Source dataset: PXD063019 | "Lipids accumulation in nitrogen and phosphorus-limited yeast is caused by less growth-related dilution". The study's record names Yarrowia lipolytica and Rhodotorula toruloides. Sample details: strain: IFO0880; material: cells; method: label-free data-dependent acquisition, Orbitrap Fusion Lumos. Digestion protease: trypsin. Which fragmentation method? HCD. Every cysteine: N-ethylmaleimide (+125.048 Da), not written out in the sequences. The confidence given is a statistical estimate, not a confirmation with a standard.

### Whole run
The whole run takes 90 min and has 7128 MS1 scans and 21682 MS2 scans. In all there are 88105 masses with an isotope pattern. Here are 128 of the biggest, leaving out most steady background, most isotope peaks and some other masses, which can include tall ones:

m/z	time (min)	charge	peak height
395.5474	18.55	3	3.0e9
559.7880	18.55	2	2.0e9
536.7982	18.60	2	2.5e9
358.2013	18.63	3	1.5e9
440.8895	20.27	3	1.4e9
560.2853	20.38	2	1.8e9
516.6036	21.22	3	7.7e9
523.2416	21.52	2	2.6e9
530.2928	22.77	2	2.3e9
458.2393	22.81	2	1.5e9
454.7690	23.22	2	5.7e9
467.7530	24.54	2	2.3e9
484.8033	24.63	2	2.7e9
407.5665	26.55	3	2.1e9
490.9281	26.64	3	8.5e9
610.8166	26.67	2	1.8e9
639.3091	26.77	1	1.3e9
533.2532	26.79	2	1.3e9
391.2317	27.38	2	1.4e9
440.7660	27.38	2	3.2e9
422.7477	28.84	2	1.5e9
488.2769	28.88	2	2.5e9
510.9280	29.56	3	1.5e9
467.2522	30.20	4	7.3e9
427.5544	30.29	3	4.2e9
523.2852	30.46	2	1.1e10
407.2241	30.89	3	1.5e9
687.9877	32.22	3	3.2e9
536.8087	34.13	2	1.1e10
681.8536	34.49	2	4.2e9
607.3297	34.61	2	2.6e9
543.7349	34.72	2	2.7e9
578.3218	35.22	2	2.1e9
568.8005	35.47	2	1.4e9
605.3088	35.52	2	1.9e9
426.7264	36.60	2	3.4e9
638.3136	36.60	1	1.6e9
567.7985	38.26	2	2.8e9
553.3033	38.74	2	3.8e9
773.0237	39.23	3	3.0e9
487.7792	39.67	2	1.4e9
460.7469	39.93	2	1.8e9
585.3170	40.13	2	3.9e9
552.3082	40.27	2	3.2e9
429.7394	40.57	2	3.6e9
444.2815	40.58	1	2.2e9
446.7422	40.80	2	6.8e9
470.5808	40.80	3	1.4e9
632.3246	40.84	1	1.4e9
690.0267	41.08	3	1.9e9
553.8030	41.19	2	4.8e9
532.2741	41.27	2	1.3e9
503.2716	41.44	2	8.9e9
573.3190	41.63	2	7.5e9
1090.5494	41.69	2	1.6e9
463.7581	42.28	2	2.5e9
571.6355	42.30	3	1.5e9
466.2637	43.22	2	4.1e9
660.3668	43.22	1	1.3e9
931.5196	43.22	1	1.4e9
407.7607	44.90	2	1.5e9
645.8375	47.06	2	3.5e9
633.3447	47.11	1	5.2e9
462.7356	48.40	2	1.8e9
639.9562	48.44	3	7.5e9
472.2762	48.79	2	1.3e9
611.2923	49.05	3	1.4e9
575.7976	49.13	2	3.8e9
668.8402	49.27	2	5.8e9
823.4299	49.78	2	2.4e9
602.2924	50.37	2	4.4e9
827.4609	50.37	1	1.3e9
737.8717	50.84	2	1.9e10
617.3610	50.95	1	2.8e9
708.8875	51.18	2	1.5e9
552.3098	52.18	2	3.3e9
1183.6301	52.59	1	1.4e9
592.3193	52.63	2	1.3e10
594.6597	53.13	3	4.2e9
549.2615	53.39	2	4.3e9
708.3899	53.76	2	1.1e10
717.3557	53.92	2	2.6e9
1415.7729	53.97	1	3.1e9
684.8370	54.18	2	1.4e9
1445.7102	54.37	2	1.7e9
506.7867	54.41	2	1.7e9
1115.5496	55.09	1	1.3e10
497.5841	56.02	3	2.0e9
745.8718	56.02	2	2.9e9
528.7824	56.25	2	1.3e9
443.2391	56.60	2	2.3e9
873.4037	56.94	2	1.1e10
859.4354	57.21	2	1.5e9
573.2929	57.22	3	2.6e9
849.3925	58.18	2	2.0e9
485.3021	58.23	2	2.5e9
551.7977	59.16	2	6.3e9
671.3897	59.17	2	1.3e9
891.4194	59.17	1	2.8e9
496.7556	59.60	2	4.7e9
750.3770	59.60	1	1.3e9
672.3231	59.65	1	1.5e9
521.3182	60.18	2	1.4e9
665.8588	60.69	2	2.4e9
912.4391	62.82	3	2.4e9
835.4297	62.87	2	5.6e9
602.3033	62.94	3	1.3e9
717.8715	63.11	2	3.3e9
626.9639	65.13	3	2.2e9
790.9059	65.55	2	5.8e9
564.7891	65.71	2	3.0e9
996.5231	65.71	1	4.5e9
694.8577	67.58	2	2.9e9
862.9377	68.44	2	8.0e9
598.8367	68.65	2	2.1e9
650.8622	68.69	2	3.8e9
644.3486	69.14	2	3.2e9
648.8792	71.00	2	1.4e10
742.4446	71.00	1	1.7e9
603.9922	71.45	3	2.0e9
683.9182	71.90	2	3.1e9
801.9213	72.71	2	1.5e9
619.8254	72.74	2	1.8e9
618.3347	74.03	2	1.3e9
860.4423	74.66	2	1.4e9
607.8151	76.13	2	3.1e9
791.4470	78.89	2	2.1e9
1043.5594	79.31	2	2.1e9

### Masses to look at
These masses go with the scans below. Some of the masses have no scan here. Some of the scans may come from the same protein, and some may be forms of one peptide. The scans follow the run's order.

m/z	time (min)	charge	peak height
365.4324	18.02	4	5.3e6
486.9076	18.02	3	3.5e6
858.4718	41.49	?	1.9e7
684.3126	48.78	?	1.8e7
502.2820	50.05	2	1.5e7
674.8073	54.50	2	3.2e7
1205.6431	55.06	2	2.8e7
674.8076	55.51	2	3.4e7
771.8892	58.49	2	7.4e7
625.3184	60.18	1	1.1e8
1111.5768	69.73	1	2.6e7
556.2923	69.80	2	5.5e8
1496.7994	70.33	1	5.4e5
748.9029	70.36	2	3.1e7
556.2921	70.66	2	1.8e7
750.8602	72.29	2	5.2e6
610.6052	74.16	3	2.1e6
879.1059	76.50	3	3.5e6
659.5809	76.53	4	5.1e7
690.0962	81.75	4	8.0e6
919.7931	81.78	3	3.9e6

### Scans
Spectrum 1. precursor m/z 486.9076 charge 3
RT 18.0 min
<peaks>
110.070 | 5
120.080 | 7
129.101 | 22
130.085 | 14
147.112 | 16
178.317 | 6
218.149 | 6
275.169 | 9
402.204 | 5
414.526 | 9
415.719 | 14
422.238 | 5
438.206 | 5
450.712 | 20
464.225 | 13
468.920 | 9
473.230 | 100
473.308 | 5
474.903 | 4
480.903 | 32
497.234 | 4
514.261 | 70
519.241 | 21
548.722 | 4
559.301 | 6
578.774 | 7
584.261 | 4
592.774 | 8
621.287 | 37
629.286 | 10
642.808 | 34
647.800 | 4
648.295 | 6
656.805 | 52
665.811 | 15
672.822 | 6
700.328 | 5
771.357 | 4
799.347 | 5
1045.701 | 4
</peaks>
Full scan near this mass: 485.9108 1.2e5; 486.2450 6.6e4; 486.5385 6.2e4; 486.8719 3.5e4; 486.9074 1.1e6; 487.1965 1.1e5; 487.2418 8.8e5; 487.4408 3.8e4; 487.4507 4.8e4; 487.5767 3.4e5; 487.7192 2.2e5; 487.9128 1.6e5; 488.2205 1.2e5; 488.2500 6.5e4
First choice: RELDDRDHFGAK
Certainty: 99%
Peak assignments: 147.112 = y1, 218.149 = y2, 275.169 = y3, 422.238 = y4, 559.301 = y5, 415.719 = y7^2+, 473.230 = y8^2+, 514.261 = b4, 629.286 = b5, 450.712 = b7^2+, 519.241 = b8^2+, 592.774 = b9^2+, 621.287 = b10^2+, 656.805 = b11^2+, 129.101 = y1-H2O, 130.085 = y1-NH3, 464.225 = y8-H2O^2+, 578.774 = y10-NH3^2+, 642.808 = y11-H2O^2+, 497.234 = b4-NH3, 584.261 = b9-NH3^2+, 647.800 = b11-H2O^2+, 648.295 = b11-NH3^2+, 480.903 = precursor-H2O^3+, 110.070 = imm. H, 120.080 = imm. F

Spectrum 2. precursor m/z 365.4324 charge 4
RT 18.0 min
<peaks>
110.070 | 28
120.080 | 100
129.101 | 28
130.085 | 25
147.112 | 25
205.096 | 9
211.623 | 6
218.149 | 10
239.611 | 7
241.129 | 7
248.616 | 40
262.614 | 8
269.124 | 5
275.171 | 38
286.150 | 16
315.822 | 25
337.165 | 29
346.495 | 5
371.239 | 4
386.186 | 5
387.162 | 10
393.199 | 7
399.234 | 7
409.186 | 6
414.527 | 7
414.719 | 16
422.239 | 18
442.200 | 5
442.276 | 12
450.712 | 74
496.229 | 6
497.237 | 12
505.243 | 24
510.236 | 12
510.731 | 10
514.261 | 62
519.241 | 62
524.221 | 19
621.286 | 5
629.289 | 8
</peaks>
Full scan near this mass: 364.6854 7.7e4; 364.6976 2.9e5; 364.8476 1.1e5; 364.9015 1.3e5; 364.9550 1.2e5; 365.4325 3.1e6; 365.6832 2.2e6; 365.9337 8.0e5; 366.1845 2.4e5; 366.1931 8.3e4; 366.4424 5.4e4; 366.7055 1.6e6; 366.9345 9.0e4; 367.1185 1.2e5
The same neutral mass as scan 1, at another charge and at about the same time. Shared peaks include scan 1's b5, b7^2+, b8^2+, b10^2+, y1, y2, y3 and y4.
First choice: RELDDRDHFGAK
Certainty: 99%
Peak assignments: 147.112 = y1, 218.149 = y2, 275.171 = y3, 422.239 = y4, 211.623 = y4^2+, 315.822 = y8^3+, 286.150 = b2, 399.234 = b3, 514.261 = b4, 629.289 = b5, 393.199 = b6^2+, 450.712 = b7^2+, 519.241 = b8^2+, 346.495 = b8^3+, 621.286 = b10^2+, 414.527 = b10^3+, 129.101 = y1-H2O, 130.085 = y1-NH3, 269.124 = b2-NH3, 497.237 = b4-NH3, 442.200 = b7-NH3^2+, 510.236 = b8-H2O^2+, 510.731 = b8-NH3^2+, 371.239 = a3, 205.096 = int. FG, 387.162 = int. DDR, 524.221 = int. DRDH, 110.070 = imm. H, 120.080 = imm. F

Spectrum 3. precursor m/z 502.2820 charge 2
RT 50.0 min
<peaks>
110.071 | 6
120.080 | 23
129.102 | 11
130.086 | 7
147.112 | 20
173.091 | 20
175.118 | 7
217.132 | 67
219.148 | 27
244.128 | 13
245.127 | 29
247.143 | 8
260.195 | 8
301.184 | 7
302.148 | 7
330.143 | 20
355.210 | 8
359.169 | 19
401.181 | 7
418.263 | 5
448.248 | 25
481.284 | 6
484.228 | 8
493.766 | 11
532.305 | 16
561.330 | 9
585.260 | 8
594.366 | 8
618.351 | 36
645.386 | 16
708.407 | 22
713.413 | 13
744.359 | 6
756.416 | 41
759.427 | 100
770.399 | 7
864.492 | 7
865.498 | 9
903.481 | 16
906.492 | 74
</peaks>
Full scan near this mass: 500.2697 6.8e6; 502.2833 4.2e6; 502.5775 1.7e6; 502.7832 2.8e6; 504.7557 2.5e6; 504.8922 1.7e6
First choice: PFNINSAIK
Certainty: 99%
Peak assignments: 147.112 = y1, 260.195 = y2, 418.263 = y4, 532.305 = y5, 645.386 = y6, 759.427 = y7, 906.492 = y8, 245.127 = b2, 359.169 = b3, 744.359 = b7, 129.102 = y1-H2O, 130.086 = y1-NH3, 217.132 = a2, 493.766 = precursor-NH3^2+, 120.080 = imm. F

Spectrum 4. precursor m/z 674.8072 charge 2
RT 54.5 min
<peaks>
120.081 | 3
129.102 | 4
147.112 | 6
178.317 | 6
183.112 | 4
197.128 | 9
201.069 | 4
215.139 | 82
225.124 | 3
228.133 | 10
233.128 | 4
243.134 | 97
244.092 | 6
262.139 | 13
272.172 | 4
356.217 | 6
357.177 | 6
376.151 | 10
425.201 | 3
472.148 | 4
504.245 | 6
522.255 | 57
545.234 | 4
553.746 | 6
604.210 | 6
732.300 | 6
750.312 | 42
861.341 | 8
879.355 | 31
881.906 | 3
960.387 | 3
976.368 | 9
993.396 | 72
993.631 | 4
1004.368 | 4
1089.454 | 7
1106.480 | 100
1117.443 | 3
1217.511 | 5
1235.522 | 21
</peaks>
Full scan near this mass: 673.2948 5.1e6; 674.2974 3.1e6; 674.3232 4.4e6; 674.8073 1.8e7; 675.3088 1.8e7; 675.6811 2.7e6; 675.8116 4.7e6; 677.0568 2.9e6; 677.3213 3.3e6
First choice: LELNECPYDK
Certainty: 99%
Peak assignments: 147.112 = y1, 262.139 = y2, 425.201 = y3, 522.255 = y4, 750.312 = y5, 879.355 = y6, 993.396 = y7, 1106.480 = y8, 553.746 = y8^2+, 1235.522 = y9, 243.134 = b2, 356.217 = b3, 129.102 = y1-H2O, 504.245 = y4-H2O, 732.300 = y5-H2O, 861.341 = y6-H2O, 976.368 = y7-NH3, 1089.454 = y8-NH3, 545.234 = y8-NH3^2+, 1217.511 = y9-H2O, 225.124 = b2-H2O, 215.139 = a2, 228.133 = int. LN, 244.092 = int. NE, 357.177 = int. ELN, 376.151 = int. PYD, 472.148 = int. NEC, 604.210 = int. CPYD

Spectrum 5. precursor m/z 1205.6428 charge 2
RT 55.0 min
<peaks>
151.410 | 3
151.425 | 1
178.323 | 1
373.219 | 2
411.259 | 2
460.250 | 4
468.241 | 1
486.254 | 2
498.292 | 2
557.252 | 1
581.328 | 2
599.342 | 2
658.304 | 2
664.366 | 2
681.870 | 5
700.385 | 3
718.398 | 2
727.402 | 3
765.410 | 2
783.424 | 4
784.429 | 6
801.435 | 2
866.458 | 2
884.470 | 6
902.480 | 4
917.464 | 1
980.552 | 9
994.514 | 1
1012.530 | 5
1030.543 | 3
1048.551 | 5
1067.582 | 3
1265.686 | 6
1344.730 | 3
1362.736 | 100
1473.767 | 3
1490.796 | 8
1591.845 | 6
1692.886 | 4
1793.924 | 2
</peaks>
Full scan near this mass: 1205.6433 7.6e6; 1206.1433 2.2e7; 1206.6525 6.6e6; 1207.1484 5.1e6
First choice: IITTSTTTTQPPTSPVGPGISPTR
Certainty: 99%
Peak assignments: 373.219 = y3, 460.250 = y4, 727.402 = y7, 784.429 = y8, 980.552 = y10, 1067.582 = y11, 1265.686 = y13, 1362.736 = y14, 681.870 = y14^2+, 1490.796 = y15, 1591.845 = y16, 1692.886 = y17, 1793.924 = y18, 718.398 = b7, 1048.551 = b10, 1344.730 = y14-H2O, 1473.767 = y15-NH3, 411.259 = b4-H2O, 498.292 = b5-H2O, 599.342 = b6-H2O, 700.385 = b7-H2O, 801.435 = b8-H2O, 902.480 = b9-H2O, 1030.543 = b10-H2O

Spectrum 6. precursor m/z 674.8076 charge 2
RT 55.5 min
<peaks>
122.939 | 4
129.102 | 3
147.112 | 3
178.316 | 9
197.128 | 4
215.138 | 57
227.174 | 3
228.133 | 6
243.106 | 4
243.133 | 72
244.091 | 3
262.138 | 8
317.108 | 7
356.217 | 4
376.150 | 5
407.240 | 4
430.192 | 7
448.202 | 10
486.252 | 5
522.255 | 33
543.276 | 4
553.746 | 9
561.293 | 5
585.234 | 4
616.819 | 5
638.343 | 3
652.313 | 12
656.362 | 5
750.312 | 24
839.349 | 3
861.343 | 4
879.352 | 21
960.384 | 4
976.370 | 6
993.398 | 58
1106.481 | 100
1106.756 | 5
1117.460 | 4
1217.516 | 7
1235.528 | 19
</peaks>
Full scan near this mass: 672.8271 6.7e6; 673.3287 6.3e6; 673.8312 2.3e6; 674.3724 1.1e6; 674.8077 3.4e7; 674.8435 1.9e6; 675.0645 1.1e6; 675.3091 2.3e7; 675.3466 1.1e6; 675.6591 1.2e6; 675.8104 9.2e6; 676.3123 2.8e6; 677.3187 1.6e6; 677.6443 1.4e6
Same precursor as scan 4. Recurring here: that scan's y2, y4, y5, y6, y7, y8, y8^2+ and y9.
First choice: LELNECPYDK
Certainty: 99%
Peak assignments: 147.112 = y1, 262.138 = y2, 522.255 = y4, 750.312 = y5, 879.352 = y6, 993.398 = y7, 1106.481 = y8, 553.746 = y8^2+, 1235.528 = y9, 243.133 = b2, 356.217 = b3, 129.102 = y1-H2O, 861.343 = y6-H2O, 976.370 = y7-NH3, 1217.516 = y9-H2O, 215.138 = a2, 228.133 = int. LN, 244.091 = int. NE, 376.150 = int. PYD, 585.234 = int. LNEC

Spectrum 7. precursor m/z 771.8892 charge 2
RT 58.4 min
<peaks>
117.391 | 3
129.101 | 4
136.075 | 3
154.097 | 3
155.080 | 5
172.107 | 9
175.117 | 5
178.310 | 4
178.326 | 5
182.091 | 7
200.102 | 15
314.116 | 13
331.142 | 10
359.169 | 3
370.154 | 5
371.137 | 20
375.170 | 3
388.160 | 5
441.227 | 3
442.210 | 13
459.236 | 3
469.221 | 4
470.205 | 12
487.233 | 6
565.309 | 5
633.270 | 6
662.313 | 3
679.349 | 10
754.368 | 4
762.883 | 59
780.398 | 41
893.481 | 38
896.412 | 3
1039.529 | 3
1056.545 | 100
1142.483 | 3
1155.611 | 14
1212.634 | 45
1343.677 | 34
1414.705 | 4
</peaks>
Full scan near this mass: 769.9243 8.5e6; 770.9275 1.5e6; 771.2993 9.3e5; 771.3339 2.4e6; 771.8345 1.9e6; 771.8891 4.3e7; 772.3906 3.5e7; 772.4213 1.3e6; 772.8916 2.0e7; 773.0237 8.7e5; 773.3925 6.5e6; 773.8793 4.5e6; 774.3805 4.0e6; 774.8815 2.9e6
First choice: QAMGVYLTNYQVR
Certainty: 99%
Peak assignments: 175.117 = y1, 565.309 = y4, 679.349 = y5, 780.398 = y6, 893.481 = y7, 1056.545 = y8, 1155.611 = y9, 1212.634 = y10, 1343.677 = y11, 1414.705 = y12, 200.102 = b2, 331.142 = b3, 388.160 = b4, 487.233 = b5, 662.313 = y5-NH3, 1039.529 = y8-NH3, 182.091 = b2-H2O, 314.116 = b3-NH3, 370.154 = b4-H2O, 371.137 = b4-NH3, 469.221 = b5-H2O, 470.205 = b5-NH3, 633.270 = b6-NH3, 172.107 = a2, 459.236 = a5, 762.883 = precursor-H2O^2+, 136.075 = imm. Y

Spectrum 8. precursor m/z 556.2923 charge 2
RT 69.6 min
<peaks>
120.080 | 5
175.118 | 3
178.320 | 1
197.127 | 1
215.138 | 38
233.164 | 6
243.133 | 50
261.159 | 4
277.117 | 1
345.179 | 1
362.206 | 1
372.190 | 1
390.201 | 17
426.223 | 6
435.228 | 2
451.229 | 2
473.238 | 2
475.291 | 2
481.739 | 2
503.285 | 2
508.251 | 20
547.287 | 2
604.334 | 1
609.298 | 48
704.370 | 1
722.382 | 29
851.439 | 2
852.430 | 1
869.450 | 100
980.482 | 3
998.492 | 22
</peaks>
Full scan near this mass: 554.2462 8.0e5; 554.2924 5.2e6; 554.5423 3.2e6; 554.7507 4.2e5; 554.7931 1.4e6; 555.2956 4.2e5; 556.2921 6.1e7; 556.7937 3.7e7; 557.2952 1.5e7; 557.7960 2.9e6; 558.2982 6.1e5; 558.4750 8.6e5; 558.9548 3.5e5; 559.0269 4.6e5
First choice: IEFLTGFER
Certainty: 99%
Peak assignments: 175.118 = y1, 451.229 = y3, 508.251 = y4, 609.298 = y5, 722.382 = y6, 869.450 = y7, 435.228 = y7^2+, 998.492 = y8, 243.133 = b2, 390.201 = b3, 503.285 = b4, 604.334 = b5, 704.370 = y6-H2O, 851.439 = y7-H2O, 852.430 = y7-NH3, 426.223 = y7-H2O^2+, 980.482 = y8-H2O, 372.190 = b3-H2O, 215.138 = a2, 362.206 = a3, 475.291 = a4, 547.287 = precursor-H2O^2+, 233.164 = int. FL-CO, 261.159 = int. FL, 277.117 = int. EF, 120.080 = imm. F

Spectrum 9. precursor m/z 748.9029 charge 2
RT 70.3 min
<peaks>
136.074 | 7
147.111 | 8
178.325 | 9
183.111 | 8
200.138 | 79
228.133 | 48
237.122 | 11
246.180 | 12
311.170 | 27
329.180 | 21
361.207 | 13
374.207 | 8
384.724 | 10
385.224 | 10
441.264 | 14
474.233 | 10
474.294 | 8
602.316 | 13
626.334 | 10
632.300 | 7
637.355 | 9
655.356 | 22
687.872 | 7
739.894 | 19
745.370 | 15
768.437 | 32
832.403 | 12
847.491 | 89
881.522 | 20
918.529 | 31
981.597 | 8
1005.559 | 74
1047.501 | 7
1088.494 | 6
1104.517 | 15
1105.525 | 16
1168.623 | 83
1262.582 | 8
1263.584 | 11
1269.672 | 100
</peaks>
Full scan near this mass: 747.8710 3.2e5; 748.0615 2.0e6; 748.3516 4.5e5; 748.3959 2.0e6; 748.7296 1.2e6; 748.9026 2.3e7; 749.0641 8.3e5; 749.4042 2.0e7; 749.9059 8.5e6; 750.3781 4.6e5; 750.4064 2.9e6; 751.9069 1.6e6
First choice: NLTYSAPLYIDVK
Certainty: 99%
Peak assignments: 147.111 = y1, 246.180 = y2, 361.207 = y3, 474.294 = y4, 637.355 = y5, 847.491 = y7, 918.529 = y8, 1005.559 = y9, 1168.623 = y10, 1269.672 = y11, 228.133 = b2, 329.180 = b3, 626.334 = y11-H2O^2+, 311.170 = b3-H2O, 474.233 = b4-H2O, 632.300 = b6-H2O, 200.138 = a2, 739.894 = precursor-H2O^2+, 374.207 = int. PLY, 602.316 = int. PLYID, 136.074 = imm. Y
Probably co-isolated: HVAAYLLLVSAGNTSPSAEDVK (3+, m/z 748.06): 655.356 = b6, 745.370 = y7, 768.437 = b7, 832.403 = y8, 881.522 = b8, 1104.517 = y11, 1262.582 = y13

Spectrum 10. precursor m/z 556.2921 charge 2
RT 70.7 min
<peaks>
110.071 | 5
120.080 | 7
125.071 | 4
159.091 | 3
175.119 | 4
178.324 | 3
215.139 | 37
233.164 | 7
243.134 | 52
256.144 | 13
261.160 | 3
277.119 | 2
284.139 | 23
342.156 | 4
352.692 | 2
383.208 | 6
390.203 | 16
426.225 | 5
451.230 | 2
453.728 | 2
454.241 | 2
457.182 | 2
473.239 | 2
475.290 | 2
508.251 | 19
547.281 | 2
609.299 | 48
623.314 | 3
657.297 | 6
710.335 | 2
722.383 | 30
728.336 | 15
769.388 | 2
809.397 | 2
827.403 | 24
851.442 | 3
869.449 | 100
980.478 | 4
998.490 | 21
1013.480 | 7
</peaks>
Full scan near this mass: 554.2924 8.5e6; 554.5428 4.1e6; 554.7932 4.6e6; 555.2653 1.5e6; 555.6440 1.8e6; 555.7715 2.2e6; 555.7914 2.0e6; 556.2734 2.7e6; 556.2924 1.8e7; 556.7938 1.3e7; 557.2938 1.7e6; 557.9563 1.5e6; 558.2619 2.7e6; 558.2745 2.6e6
Same precursor as scan 8. Recurring here: scan 8's b3, y1, y3, y4, y5, y6, y7 and y8.
First choice: IEFLTGFER
Certainty: 99%
Peak assignments: 175.119 = y1, 451.230 = y3, 508.251 = y4, 609.299 = y5, 722.383 = y6, 869.449 = y7, 998.490 = y8, 243.134 = b2, 390.203 = b3, 352.692 = y6-H2O^2+, 851.442 = y7-H2O, 426.225 = y7-H2O^2+, 980.478 = y8-H2O, 215.139 = a2, 233.164 = int. FL-CO, 261.160 = int. FL, 277.119 = int. EF, 120.080 = imm. F

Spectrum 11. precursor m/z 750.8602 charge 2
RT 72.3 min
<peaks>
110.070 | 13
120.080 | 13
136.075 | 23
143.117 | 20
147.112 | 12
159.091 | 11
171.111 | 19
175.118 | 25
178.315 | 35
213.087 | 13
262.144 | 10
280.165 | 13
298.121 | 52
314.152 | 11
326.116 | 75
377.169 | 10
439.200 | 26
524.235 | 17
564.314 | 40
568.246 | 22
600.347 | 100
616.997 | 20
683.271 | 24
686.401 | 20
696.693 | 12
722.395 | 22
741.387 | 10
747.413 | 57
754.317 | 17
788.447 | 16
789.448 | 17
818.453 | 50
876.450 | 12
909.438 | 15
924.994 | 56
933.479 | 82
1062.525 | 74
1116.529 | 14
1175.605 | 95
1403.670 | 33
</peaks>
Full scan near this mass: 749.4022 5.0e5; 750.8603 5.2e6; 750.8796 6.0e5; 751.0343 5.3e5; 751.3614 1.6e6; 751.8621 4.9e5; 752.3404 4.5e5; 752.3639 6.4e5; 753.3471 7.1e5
First choice: PCLEDAFPIQSR
Certainty: 99%
Peak assignments: 175.118 = y1, 600.347 = y5, 747.413 = y6, 818.453 = y7, 933.479 = y8, 1062.525 = y9, 1175.605 = y10, 1403.670 = y11, 326.116 = b2, 439.200 = b3, 568.246 = b4, 683.271 = b5, 754.317 = b6, 298.121 = a2, 120.080 = imm. F

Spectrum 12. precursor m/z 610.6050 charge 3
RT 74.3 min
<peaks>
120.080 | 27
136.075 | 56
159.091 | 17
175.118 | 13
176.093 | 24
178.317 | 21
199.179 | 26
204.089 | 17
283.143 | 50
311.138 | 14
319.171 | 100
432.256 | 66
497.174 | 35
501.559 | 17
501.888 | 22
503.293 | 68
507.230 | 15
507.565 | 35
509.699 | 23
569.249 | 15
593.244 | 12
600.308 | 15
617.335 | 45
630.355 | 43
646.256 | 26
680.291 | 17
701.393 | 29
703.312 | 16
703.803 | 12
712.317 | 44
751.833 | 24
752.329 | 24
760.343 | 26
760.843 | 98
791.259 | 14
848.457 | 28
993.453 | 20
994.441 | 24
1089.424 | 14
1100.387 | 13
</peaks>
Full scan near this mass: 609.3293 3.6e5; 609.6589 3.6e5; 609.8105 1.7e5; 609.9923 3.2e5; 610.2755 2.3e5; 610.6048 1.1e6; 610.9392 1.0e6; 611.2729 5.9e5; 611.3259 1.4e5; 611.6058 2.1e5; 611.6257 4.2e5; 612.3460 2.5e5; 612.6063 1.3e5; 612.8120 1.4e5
First choice: YFPPIAQDDLNALGSR with an iron(III) ion in place of three protons (+52.911 Da) (unlocalised)
Certainty: 40%
Alternatives: anything else 60%
Peak assignments: 175.118 = y1, 319.171 = y3, 432.256 = y4, 503.293 = y5, 617.335 = y6, 760.343 = y14^2+, 507.230 = y14^3+, 311.138 = b2, 1100.387 = b9, 283.143 = a2, 120.080 = imm. F, 136.075 = imm. Y

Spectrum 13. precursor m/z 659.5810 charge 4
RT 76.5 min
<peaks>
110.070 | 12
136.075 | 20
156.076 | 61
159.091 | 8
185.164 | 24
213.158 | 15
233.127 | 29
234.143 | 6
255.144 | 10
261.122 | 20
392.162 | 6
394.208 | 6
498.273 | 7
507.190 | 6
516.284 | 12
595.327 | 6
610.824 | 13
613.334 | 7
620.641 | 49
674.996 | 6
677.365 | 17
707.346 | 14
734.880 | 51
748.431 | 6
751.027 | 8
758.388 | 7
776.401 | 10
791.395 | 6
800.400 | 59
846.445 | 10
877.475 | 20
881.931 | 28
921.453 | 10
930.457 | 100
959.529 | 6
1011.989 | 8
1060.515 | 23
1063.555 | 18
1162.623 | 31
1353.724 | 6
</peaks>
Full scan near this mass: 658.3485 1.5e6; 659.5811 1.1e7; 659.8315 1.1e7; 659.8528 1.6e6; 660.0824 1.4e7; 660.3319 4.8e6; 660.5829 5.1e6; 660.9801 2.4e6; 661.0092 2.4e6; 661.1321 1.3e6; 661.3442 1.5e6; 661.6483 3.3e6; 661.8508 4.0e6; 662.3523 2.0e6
First choice: VLATMPYPYMN[Deamidated]GSLHLGHGFTISK
Certainty: 99%
Peak assignments: 234.143 = y2, 846.445 = y8, 959.529 = y9, 1353.724 = y13, 677.365 = y13^2+, 734.880 = y14^2+, 800.400 = y15^2+, 881.931 = y16^2+, 930.457 = y17^2+, 620.641 = y17^3+, 1011.989 = y18^2+, 674.996 = y18^3+, 1060.515 = y19^2+, 707.346 = y19^3+, 751.027 = y20^3+, 213.158 = b2, 516.284 = b5, 613.334 = b6, 776.401 = b7, 791.395 = y15-H2O^2+, 921.453 = y17-H2O^2+, 498.273 = b5-H2O, 595.327 = b6-H2O, 758.388 = b7-H2O, 185.164 = a2, 233.127 = int. PY-CO, 261.122 = int. PY, 392.162 = int. MPY, 507.190 = int. PYMN[Deamidated], 110.070 = imm. H, 136.075 = imm. Y

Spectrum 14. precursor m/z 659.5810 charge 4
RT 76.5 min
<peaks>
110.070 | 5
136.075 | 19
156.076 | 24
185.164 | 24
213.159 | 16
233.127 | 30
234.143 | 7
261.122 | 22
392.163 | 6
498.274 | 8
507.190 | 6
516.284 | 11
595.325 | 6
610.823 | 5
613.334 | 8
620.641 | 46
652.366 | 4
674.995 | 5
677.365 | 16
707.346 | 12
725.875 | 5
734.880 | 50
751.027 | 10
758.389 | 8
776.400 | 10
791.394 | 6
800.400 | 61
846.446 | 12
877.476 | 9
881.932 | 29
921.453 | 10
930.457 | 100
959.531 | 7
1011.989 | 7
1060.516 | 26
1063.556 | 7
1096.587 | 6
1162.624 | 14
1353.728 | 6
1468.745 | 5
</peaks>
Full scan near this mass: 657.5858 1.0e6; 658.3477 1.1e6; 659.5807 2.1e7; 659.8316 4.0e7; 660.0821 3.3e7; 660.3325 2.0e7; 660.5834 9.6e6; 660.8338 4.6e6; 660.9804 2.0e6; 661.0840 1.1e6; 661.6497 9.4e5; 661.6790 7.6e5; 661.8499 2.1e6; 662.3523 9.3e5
Same precursor as scan 13 and at about the same time. Shared peaks include that scan's y16^2+, y17^2+, y17^3+, y18^2+, y18^3+, y19^2+, y19^3+ and y20^3+.
First choice: VLATMPYPYMN[Deamidated]GSLHLGHGFTISK
Certainty: 99%
Peak assignments: 234.143 = y2, 652.366 = y6, 846.446 = y8, 959.531 = y9, 1096.587 = y10, 1353.728 = y13, 677.365 = y13^2+, 1468.745 = y14, 734.880 = y14^2+, 800.400 = y15^2+, 881.932 = y16^2+, 930.457 = y17^2+, 620.641 = y17^3+, 1011.989 = y18^2+, 674.995 = y18^3+, 1060.516 = y19^2+, 707.346 = y19^3+, 751.027 = y20^3+, 213.159 = b2, 516.284 = b5, 613.334 = b6, 776.400 = b7, 725.875 = y14-H2O^2+, 791.394 = y15-H2O^2+, 921.453 = y17-H2O^2+, 498.274 = b5-H2O, 595.325 = b6-H2O, 758.389 = b7-H2O, 185.164 = a2, 233.127 = int. PY-CO, 261.122 = int. PY, 392.163 = int. MPY, 507.190 = int. PYMN[Deamidated], 110.070 = imm. H, 136.075 = imm. Y

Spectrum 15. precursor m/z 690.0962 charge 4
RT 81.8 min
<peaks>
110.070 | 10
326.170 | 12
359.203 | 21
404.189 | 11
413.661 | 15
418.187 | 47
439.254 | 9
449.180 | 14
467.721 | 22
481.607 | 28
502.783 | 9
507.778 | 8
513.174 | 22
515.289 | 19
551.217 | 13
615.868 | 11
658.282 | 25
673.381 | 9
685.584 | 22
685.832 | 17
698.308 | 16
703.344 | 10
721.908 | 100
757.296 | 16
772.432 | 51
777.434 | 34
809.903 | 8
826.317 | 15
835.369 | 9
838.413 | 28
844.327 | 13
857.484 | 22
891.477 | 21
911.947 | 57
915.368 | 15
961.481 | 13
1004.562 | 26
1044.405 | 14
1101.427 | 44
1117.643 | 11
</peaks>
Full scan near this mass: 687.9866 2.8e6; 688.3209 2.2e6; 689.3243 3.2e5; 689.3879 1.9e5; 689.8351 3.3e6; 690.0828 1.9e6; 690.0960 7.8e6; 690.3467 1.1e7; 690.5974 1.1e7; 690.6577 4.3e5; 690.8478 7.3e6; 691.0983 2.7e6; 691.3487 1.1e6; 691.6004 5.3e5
First choice: HEDMPFSAEGITPDLIINPHAIPSR
Certainty: 99%
Peak assignments: 359.203 = y3, 777.434 = y7, 891.477 = y8, 1004.562 = y9, 502.783 = y9^2+, 1117.643 = y10, 615.868 = y11^2+, 673.381 = y12^2+, 721.908 = y13^2+, 481.607 = y13^3+, 772.432 = y14^2+, 515.289 = y14^3+, 857.484 = y16^2+, 513.174 = b4, 757.296 = b6, 844.327 = b7, 915.368 = b8, 1044.405 = b9, 1101.427 = b10, 551.217 = b10^2+, 658.282 = b12^2+, 826.317 = b7-H2O, 413.661 = b7-H2O^2+, 449.180 = b8-H2O^2+, 685.832 = precursor-NH3^4+, 326.170 = int. PDL, 439.254 = int. PDLI, 110.070 = imm. H

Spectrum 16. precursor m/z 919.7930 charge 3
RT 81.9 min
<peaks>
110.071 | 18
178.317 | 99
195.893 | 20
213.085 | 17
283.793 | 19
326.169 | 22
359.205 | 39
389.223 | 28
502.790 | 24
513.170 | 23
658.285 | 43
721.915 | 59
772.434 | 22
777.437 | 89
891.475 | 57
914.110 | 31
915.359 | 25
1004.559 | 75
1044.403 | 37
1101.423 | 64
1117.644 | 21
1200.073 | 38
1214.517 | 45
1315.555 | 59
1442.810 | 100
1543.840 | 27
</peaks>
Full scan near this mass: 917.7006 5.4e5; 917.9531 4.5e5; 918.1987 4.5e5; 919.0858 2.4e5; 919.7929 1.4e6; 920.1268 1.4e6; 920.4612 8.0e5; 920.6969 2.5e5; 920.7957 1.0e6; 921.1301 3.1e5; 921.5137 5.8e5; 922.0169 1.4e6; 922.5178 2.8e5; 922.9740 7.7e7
The same neutral mass as scan 15, in a different charge state and at about the same time. Recurring here: that scan's y3, y7, y8, y9, y9^2+, y10, y13^2+ and y14^2+.
First choice: HEDMPFSAEGITPDLIINPHAIPSR
Certainty: 90%
Peak assignments: 359.205 = y3, 777.437 = y7, 389.223 = y7^2+, 891.475 = y8, 1004.559 = y9, 502.790 = y9^2+, 1117.644 = y10, 1442.810 = y13, 721.915 = y13^2+, 1543.840 = y14, 772.434 = y14^2+, 513.170 = b4, 915.359 = b8, 1044.403 = b9, 1101.423 = b10, 1214.517 = b11, 1315.555 = b12, 658.285 = b12^2+, 1200.073 = b22^2+, 914.110 = precursor-NH3^3+, 213.085 = int. PD, 326.169 = int. PDL, 110.071 = imm. H

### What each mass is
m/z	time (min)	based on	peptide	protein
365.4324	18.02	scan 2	RELDDRDHFGAK	DNA-directed RNA polymerase subunit beta (A0A0K3CF98)
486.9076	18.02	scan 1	RELDDRDHFGAK	DNA-directed RNA polymerase subunit beta (A0A0K3CF98)
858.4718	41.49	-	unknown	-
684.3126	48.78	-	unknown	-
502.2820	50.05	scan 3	PFNINSAIK	DNA-directed RNA polymerase subunit beta (A0A0K3CF98)
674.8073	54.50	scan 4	LELNECPYDK	DNA-directed RNA polymerase subunit beta (A0A0K3CF98)
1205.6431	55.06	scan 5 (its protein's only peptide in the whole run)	IITTSTTTTQPPTSPVGPGISPTR	DUF221-domain-containing protein (A0A0K3CLP7) (rests on one peptide)
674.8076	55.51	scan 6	LELNECPYDK	DNA-directed RNA polymerase subunit beta (A0A0K3CF98)
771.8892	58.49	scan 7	QAMGVYLTNYQVR	DNA-directed RNA polymerase subunit beta (A0A0K3CF98)
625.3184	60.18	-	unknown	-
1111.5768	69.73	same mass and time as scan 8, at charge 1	IEFLTGFER	leucine--tRNA ligase (A0A0K3CMW6)
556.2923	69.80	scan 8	IEFLTGFER	leucine--tRNA ligase (A0A0K3CMW6)
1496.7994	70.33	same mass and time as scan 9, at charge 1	NLTYSAPLYIDVK	DNA-directed RNA polymerase subunit beta (A0A0K3CF98)
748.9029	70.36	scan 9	NLTYSAPLYIDVK	DNA-directed RNA polymerase subunit beta (A0A0K3CF98)
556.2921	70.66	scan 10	IEFLTGFER	leucine--tRNA ligase (A0A0K3CMW6)
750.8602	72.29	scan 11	PCLEDAFPIQSR	DNA-directed RNA polymerase subunit beta (A0A0K3CF98)
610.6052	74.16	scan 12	YFPPIAQDDLNALGSR and an iron(III) ion in place of three protons (+52.911 Da), position not fixed by the fragments (only a guess)	leucine--tRNA ligase (A0A0K3CMW6), if the peptide is right
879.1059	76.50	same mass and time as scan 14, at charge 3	VLATMPYPYMN[Deamidated]GSLHLGHGFTISK	leucine--tRNA ligase (A0A0K3CMW6)
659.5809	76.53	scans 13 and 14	VLATMPYPYMN[Deamidated]GSLHLGHGFTISK	leucine--tRNA ligase (A0A0K3CMW6)
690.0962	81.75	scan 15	HEDMPFSAEGITPDLIINPHAIPSR	DNA-directed RNA polymerase subunit beta (A0A0K3CF98)
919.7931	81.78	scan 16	HEDMPFSAEGITPDLIINPHAIPSR	DNA-directed RNA polymerase subunit beta (A0A0K3CF98)

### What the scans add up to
- Scans 1, 2, 3, 4, 6, 7, 9, 11, 15 and 16: 7 peptides of DNA-directed RNA polymerase subunit beta (FGENESH: predicted gene_5.606, A0A0K3CF98). These scans cover residues 142-154, 214-223, 341-352, 418-429, 466-474, 798-810 and 1018-1042 of its 1254 residues.
- Scans 8, 10, 13 and 14: 2 peptides of leucine--tRNA ligase (FGENESH: predicted gene_12.68, A0A0K3CMW6). These scans cover residues 78-110 of its 1120 residues. Scan 12 may belong here too.